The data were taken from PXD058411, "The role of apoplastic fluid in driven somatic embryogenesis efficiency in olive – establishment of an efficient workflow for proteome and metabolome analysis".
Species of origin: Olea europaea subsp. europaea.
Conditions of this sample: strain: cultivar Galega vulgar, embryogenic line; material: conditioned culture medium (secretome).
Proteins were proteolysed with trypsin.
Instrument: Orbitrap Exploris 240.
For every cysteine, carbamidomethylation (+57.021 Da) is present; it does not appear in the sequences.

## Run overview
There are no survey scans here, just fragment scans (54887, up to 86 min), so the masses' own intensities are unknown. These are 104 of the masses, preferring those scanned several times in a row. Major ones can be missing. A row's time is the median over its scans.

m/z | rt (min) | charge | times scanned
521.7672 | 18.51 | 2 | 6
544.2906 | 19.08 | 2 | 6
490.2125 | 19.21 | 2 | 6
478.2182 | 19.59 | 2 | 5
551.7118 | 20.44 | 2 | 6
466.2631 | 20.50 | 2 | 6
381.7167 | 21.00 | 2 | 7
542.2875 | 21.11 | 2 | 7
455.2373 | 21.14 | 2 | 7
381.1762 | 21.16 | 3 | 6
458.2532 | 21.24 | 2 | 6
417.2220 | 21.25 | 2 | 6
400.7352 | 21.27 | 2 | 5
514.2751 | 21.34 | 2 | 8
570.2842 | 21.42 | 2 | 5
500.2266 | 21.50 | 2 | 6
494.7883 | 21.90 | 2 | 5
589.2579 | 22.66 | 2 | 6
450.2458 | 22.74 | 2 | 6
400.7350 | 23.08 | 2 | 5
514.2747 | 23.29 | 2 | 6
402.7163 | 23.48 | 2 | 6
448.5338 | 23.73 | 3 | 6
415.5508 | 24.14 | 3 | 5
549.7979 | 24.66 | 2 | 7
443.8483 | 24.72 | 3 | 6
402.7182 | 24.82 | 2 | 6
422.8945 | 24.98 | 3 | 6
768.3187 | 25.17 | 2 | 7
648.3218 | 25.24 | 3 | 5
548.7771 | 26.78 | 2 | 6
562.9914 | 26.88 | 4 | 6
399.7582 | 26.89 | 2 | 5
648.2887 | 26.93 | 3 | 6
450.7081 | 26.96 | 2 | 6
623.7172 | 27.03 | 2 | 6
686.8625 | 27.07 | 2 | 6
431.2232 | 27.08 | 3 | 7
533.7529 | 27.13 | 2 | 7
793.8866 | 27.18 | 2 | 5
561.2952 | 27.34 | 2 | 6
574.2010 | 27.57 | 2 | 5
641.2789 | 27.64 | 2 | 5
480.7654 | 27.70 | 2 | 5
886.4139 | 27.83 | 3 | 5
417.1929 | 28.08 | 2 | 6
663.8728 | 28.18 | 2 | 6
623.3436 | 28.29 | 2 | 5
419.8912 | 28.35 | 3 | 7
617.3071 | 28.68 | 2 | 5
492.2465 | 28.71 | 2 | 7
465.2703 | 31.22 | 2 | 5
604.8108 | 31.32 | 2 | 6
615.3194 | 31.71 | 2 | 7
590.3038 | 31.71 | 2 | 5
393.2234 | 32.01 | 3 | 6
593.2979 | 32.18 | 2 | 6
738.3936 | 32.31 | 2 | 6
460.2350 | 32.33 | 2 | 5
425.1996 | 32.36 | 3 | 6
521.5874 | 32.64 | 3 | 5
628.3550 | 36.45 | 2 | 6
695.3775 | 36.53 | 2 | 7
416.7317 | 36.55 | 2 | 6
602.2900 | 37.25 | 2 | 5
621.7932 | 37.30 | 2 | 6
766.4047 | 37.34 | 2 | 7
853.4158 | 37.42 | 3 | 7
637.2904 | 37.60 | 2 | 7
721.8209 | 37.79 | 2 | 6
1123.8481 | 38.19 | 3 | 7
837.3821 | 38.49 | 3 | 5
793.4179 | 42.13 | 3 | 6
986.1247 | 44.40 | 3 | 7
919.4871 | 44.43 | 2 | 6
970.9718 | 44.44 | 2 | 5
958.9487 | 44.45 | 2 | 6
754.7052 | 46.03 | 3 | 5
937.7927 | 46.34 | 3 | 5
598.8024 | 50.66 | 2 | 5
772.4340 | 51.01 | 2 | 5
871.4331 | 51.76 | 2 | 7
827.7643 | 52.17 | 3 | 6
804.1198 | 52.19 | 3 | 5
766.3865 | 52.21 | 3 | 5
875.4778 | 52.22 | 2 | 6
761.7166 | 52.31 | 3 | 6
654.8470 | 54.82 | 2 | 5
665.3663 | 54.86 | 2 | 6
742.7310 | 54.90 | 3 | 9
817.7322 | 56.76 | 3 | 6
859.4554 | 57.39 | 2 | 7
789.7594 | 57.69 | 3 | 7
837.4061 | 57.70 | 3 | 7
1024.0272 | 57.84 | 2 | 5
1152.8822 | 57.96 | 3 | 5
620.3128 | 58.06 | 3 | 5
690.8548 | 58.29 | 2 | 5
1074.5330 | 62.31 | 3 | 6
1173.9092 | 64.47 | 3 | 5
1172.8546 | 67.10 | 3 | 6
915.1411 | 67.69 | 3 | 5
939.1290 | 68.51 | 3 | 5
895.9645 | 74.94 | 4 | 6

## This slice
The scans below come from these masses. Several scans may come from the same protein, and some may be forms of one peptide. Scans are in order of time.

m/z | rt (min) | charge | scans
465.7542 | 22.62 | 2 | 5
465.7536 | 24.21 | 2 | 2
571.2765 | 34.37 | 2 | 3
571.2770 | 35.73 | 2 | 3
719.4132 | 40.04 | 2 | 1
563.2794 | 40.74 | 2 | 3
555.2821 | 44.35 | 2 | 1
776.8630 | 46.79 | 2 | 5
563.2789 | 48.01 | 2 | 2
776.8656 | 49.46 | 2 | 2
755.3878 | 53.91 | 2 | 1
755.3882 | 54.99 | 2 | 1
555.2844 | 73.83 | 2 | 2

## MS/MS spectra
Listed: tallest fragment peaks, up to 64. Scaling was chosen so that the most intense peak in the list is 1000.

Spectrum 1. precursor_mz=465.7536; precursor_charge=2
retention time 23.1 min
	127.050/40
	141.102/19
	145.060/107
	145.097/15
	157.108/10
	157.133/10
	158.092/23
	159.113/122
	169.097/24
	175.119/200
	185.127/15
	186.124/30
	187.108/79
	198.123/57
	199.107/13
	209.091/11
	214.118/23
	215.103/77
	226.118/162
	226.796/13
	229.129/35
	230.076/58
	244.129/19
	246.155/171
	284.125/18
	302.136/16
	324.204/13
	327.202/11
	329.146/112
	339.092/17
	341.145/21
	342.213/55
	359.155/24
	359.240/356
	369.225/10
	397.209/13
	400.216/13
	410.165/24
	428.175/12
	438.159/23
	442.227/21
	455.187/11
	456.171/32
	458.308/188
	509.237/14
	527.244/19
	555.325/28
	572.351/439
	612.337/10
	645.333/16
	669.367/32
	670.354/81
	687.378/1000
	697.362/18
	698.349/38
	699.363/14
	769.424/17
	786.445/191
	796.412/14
Peak identities:
b2-H2O: 127.050
b2: 145.060
y1-H2O: 157.108
internal-LA-CO: 157.133
y1-NH3: 158.092
internal-SV-CO: 159.113
internal-SV-H2O: 169.097
y1: 175.119
internal-LA: 185.127
internal-NV-CO: 186.124
internal-SV: 187.108
internal-NV: 214.118
internal-VD: 215.103
b3-H2O: 226.118
y2-NH3: 229.129
internal-DN: 230.076
b3: 244.129
y2: 246.155
internal-SVD-H2O: 284.125
internal-SVD: 302.136
internal-NVL: 327.202
internal-VDN: 329.146
b4-H2O: 341.145
y3-NH3: 342.213
b4: 359.155
y3: 359.240
internal-DNVL: 442.227
b5-H2O: 455.187
b5-NH3: 456.171
y4: 458.308
y5-NH3: 555.325
y5: 572.351
y6-H2O: 669.367
y6-NH3: 670.354
y6: 687.378
y7-NH3: 769.424
y7: 786.445
Best match: GSVDNVLAR
Chance of being right: 99%

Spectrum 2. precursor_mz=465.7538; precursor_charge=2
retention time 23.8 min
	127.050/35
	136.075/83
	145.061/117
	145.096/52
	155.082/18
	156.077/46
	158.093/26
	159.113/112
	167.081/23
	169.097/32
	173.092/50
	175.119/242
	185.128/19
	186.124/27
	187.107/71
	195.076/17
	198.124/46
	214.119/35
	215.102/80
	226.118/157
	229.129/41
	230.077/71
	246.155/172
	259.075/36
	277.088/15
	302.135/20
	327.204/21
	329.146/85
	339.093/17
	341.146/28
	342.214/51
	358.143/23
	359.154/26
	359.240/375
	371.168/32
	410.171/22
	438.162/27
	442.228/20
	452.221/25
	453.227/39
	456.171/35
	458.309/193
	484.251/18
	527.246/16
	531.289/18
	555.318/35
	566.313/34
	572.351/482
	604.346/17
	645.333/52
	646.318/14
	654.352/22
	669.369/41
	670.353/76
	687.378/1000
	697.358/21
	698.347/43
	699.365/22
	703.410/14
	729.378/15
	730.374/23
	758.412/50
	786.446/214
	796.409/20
The same precursor as scan 1. Shared peaks include that scan's b4, y1, y2, y3, y4, y5, y6 and y7.
Peak identities:
b2-H2O: 127.050
b2: 145.061
y1-NH3: 158.093
internal-SV-CO: 159.113
internal-SV-H2O: 169.097
y1: 175.119
internal-LA: 185.128
internal-NV-CO: 186.124
internal-SV: 187.107
internal-NV: 214.119
internal-VD: 215.102
b3-H2O: 226.118
y2-NH3: 229.129
internal-DN: 230.077
y2: 246.155
internal-SVD: 302.135
internal-NVL: 327.204
internal-VDN: 329.146
b4-H2O: 341.146
y3-NH3: 342.214
b4: 359.154
y3: 359.240
internal-DNVL: 442.228
b5-NH3: 456.171
y4: 458.309
y5: 572.351
y6-H2O: 669.369
y6-NH3: 670.353
y6: 687.378
y7: 786.446
Best match: GSVDNVLAR
Chance of being right: 99%

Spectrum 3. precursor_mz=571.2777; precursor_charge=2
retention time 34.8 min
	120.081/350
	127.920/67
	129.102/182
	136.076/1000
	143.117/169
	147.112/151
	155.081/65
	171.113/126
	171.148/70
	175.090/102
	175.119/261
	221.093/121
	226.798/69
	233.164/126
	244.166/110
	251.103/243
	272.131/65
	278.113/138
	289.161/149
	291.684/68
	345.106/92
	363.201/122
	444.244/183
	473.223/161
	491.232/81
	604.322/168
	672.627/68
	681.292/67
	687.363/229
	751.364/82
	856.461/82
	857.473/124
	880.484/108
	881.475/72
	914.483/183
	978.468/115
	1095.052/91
Peak identities:
imm Y: 136.076
y1: 175.119
b2: 221.093
y2-NH3: 272.131
b3: 278.113
y2: 289.161
y3-H2O: 473.223
y3: 491.232
y4: 604.322
y5: 751.364
y8-CH4SO: 914.483
y8: 978.468
Best match: YGGIM(ox)IW(ox)NR
Chance of being right: 90%

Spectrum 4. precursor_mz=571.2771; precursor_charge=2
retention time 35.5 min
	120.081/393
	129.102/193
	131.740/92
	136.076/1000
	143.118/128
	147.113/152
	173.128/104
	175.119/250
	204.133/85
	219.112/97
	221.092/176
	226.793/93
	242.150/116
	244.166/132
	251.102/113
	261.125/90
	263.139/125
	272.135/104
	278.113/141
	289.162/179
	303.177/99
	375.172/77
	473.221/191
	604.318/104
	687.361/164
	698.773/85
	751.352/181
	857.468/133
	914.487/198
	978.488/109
Same precursor as scan 3. The peaks in common include scan 3's b2, b3, y1, y2, y4, y5 and y8.
Peak identities:
imm Y: 136.076
y1: 175.119
b2: 221.092
internal-IM(ox): 261.125
y2-NH3: 272.135
b3: 278.113
y2: 289.162
internal-GGIM(ox): 375.172
y4: 604.318
y5-CH4SO: 687.361
y5: 751.352
y7-CH4SO: 857.468
y8-CH4SO: 914.487
y8: 978.488
Best match: YGGIM(ox)IW(ox)NR
Chance of being right: 75%

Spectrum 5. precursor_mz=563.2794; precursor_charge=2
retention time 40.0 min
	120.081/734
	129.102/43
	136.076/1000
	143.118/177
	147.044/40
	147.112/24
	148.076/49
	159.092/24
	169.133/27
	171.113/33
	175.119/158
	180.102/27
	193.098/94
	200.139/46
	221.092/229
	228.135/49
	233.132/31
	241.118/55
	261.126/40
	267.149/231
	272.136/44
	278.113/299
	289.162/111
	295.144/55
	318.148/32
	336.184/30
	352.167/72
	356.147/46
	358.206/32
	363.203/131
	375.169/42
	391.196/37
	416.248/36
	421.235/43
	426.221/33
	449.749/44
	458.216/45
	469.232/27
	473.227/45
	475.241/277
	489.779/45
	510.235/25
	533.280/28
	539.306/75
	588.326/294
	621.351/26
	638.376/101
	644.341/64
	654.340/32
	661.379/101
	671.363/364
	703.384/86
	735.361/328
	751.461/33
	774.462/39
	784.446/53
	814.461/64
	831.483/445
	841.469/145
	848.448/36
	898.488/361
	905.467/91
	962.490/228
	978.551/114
Compared with scan 3, this peptide measures about 16.00 Da lighter. The peaks in common include that scan's b2, b3, y1 and y2. Moved by the same mass: that scan's y3 to 475.241, y4 to 588.326, y5 to 735.361, y8 to 962.490.
Peak identities:
imm Y: 136.076
internal-GI-CO: 143.118
imm W: 159.092
internal-GI: 171.113
y1: 175.119
a2: 193.098
b2: 221.092
internal-GGI: 228.135
internal-IM(ox)-CO: 233.132
internal-IM(ox): 261.126
y2-NH3: 272.136
b3: 278.113
y2: 289.162
internal-GIM(ox): 318.148
a4: 363.203
internal-GGIM(ox): 375.169
b4: 391.196
y3-NH3: 458.216
y3: 475.241
y4: 588.326
y5-CH4SO: 671.363
y5: 735.361
y6-CH4SO: 784.446
y7-CH4SO: 841.469
y6: 848.448
y8-CH4SO: 898.488
y7: 905.467
y8: 962.490
Best match: YGGIM(ox)IWNR
Chance of being right: 99%

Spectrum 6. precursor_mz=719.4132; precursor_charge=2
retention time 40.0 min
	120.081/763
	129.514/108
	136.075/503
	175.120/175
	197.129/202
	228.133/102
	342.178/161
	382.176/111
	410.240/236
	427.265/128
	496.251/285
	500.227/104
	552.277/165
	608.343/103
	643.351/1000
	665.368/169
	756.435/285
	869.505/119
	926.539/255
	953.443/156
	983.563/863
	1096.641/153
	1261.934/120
Peak identities:
y1: 175.120
b3: 228.133
b4: 342.178
b7-NH3: 552.277
y6: 643.351
b8-NH3: 665.368
y7: 756.435
y9: 926.539
y10: 983.563
y11: 1096.641
Best match: LGGNLGGLIPASNVR
Chance of being right: 99%

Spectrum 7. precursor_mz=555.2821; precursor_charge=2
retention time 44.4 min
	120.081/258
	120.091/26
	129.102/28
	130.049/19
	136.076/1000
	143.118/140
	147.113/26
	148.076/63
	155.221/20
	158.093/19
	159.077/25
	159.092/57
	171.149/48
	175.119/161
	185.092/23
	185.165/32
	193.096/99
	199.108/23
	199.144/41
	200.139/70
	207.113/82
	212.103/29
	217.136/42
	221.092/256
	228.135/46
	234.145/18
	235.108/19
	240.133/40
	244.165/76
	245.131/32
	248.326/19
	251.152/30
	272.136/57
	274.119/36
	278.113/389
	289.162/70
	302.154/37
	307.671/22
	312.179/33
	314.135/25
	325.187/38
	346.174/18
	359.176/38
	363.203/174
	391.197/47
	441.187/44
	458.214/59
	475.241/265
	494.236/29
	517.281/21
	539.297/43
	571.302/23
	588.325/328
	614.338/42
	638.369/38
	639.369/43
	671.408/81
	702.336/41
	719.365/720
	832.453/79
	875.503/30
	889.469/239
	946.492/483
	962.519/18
Relative to scan 5, this peptide measures about 15.99 Da lighter. The peaks in common include scan 5's b2, b3, b4, y1, y2, y3 and y4. Moved by the same mass: scan 5's y5 to 719.365, y6 to 832.453, y7 to 889.469, y8 to 946.492.
Peak identities:
imm Y: 136.076
y1-NH3: 158.093
imm W: 159.092
y1: 175.119
a2: 193.096
internal-IM-CO: 217.136
b2: 221.092
internal-GGI: 228.135
internal-IM: 245.131
y2-NH3: 272.136
b3: 278.113
y2: 289.162
internal-GIM: 302.154
internal-GGIM: 359.176
a4: 363.203
b4: 391.197
y3-NH3: 458.214
y3: 475.241
y4-NH3: 571.302
y4: 588.325
y5-NH3: 702.336
y5: 719.365
y6: 832.453
y7: 889.469
y8: 946.492
Best match: YGGIMIWNR
Chance of being right: 99%

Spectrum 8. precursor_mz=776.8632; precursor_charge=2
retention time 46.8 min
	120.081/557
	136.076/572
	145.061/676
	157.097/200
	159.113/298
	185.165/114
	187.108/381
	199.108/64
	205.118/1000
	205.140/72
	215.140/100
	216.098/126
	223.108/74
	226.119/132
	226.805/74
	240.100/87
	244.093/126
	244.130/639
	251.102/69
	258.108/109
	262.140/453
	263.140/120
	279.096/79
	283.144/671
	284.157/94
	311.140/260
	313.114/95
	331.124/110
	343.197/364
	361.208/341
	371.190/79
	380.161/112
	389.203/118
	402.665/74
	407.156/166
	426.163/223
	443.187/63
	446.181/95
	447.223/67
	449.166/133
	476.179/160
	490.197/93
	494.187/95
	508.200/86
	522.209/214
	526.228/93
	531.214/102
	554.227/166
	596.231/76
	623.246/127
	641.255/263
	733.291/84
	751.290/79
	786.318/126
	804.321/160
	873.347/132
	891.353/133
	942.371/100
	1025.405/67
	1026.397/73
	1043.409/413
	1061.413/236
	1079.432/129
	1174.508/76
Peak identities:
imm F: 120.081
imm Y: 136.076
internal-GS: 145.061
internal-VG: 157.097
y2-H2O: 187.108
y2: 205.118
internal-TI: 215.140
internal-QS: 216.098
internal-SY-CO: 223.108
internal-DQ: 244.093
y3-H2O: 244.130
internal-SY: 251.102
y3: 262.140
internal-YD: 279.096
a2: 283.144
b2: 311.140
internal-DQS-H2O: 313.114
internal-DQS: 331.124
y4-H2O: 343.197
y4: 361.208
internal-SSTI: 389.203
internal-YDQ: 407.156
b3: 426.163
internal-YDQS: 494.187
a4: 526.228
b4: 554.227
b5-H2O: 623.246
b5: 641.255
b6: 804.321
b7-H2O: 873.347
b7: 891.353
b9-H2O: 1061.413
b9: 1079.432
b10-H2O: 1174.508
Best match: FYDQSYSSTIVGSV
Chance of being right: 99%

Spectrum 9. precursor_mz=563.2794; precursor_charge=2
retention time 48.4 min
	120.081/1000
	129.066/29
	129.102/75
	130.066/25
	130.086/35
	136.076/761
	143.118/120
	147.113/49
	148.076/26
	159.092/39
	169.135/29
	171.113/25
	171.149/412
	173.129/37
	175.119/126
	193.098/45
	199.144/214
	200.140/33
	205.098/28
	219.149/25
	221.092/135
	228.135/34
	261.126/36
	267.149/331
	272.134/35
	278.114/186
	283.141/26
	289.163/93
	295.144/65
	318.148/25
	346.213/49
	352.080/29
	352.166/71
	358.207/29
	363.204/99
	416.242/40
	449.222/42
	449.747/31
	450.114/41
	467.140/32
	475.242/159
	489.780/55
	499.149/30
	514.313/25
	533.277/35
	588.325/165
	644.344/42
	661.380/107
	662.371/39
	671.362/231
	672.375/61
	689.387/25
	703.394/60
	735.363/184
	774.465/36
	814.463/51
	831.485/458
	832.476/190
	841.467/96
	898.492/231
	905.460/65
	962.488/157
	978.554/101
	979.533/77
The same precursor as scan 5, but 8 min later. Shared peaks include scan 5's b3, y1, y2, y3, y4, y5, y7 and y8.
Peak identities:
imm Y: 136.076
imm W: 159.092
y1: 175.119
a2: 193.098
b2: 221.092
internal-GGI: 228.135
y2-NH3: 272.134
b3: 278.114
y2: 289.163
internal-GIM(ox): 318.148
y3: 475.242
y4: 588.325
y5-CH4SO: 671.362
y5: 735.363
y7-CH4SO: 841.467
y8-CH4SO: 898.492
y7: 905.460
y8: 962.488
Best match: YGGIM(ox)IWNR
Chance of being right: 99%

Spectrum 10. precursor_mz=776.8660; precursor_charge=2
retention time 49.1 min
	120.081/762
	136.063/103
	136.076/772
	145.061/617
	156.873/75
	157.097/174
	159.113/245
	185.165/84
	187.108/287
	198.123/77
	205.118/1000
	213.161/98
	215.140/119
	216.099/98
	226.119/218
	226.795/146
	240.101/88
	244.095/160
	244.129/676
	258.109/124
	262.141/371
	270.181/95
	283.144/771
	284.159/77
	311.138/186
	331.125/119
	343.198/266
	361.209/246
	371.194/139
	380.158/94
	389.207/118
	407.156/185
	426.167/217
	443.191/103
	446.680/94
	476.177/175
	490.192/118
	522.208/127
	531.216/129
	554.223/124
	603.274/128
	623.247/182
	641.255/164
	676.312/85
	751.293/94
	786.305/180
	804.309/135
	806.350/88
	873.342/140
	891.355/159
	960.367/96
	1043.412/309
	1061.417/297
The same precursor as scan 8, but 2 min later. Shared peaks include that scan's b3, b4, b5, b6, b7, y2, y3 and y4.
Peak identities:
imm F: 120.081
imm Y: 136.076
internal-GS: 145.061
internal-VG: 157.097
internal-IV-CO: 185.165
y2-H2O: 187.108
y2: 205.118
internal-IV: 213.161
internal-TI: 215.140
internal-QS: 216.099
internal-DQ: 244.095
y3-H2O: 244.129
y3: 262.141
internal-IVG: 270.181
a2: 283.144
b2: 311.138
internal-DQS: 331.125
y4-H2O: 343.198
y4: 361.209
internal-YDQ: 407.156
b3: 426.167
b4: 554.223
b5-H2O: 623.247
b5: 641.255
b6-H2O: 786.305
b6: 804.309
b7-H2O: 873.342
b7: 891.355
b8-H2O: 960.367
b9-H2O: 1061.417
Best match: FYDQSYSSTIVGSV
Chance of being right: 99%

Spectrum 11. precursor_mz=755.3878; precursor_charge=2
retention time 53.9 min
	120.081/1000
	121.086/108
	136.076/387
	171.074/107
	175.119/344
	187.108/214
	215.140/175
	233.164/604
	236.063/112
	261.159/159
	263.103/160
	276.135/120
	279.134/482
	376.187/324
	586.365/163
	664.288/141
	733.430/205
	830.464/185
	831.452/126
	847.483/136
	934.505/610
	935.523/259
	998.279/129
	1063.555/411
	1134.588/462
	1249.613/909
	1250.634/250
Peak identities:
imm F: 120.081
imm F isotope: 121.086
y1: 175.119
a2: 233.164
b2: 261.159
internal-FD: 263.103
b3: 376.187
y5: 586.365
y6: 733.430
y7-NH3: 830.464
y7: 847.483
y8: 934.505
y9: 1063.555
y10: 1134.588
y11: 1249.613
Best match: LFDAESNFLNALR
Chance of being right: 99%

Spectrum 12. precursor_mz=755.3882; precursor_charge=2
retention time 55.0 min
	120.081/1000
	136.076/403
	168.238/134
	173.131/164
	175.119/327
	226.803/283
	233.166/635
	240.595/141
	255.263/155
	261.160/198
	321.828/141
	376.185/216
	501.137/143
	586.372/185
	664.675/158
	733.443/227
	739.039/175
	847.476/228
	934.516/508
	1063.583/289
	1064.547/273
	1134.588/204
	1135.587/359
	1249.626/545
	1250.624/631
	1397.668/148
The same precursor as scan 11. Recurring here: scan 11's b3, y1, y5, y6, y7, y8, y10 and y11.
Peak identities:
imm F: 120.081
y1: 175.119
a2: 233.166
b2: 261.160
b3: 376.185
y5: 586.372
y6: 733.443
y7: 847.476
y8: 934.516
y10: 1134.588
y11: 1249.626
y11 isotope: 1250.624
Best match: LFDAESNFLNALR
Chance of being right: 99%

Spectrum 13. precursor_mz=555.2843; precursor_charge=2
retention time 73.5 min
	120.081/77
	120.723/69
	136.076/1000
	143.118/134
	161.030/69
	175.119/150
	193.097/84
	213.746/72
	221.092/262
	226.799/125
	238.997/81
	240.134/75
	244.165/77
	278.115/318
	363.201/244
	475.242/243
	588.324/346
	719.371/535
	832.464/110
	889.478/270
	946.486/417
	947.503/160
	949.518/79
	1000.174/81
The same precursor as scan 7, but 29 min later. Shared peaks include that scan's b3, y1, y3, y4, y5, y6, y7 and y8.
Peak identities:
imm Y: 136.076
y1: 175.119
a2: 193.097
b2: 221.092
b3: 278.115
y3: 475.242
y4: 588.324
y5: 719.371
y6: 832.464
y7: 889.478
y8: 946.486
Best match: YGGIMIWNR
Chance of being right: 99%

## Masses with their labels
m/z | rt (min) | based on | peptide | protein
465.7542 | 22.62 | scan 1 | GSVDNVLAR | chitinase (A0A8S0U4B5)
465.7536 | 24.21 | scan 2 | GSVDNVLAR | chitinase (A0A8S0U4B5)
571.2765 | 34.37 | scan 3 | YGGIM(ox)IW(ox)NR | chitinase (A0A8S0U4B5)
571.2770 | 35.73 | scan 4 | YGGIM(ox)IW(ox)NR (uncertain) | chitinase (A0A8S0U4B5), if the peptide is right
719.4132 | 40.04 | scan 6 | LGGNLGGLIPASNVR | glucan endo-1,3-beta-D-glucosidase (A0A8S0T7F3)
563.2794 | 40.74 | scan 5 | YGGIM(ox)IWNR | chitinase (A0A8S0U4B5)
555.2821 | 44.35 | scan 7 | YGGIMIWNR | chitinase (A0A8S0U4B5)
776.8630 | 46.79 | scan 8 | FYDQSYSSTIVGSV | chitinase (A0A8S0U4B5)
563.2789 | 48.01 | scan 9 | YGGIM(ox)IWNR | chitinase (A0A8S0U4B5)
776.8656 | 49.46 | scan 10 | FYDQSYSSTIVGSV | chitinase (A0A8S0U4B5)
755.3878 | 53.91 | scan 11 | LFDAESNFLNALR | glucan endo-1,3-beta-D-glucosidase (A0A8S0T7F3)
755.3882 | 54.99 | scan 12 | LFDAESNFLNALR | glucan endo-1,3-beta-D-glucosidase (A0A8S0T7F3)
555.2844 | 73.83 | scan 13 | YGGIMIWNR | chitinase (A0A8S0U4B5)

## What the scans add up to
- Scans 1, 2, 3, 5, 7, 8, 9, 10 and 13: 3 peptides of chitinase (OLEA9_A010255, A0A8S0U4B5). These scans cover residues 217-225 and 272-294 of its 294 residues. Scan 4 may belong here too.
- Scans 6, 11 and 12: 2 peptides of glucan endo-1,3-beta-D-glucosidase (OLEA9_A052123, A0A8S0T7F3). These scans cover residues 58-70 and 346-360 of its 482 residues.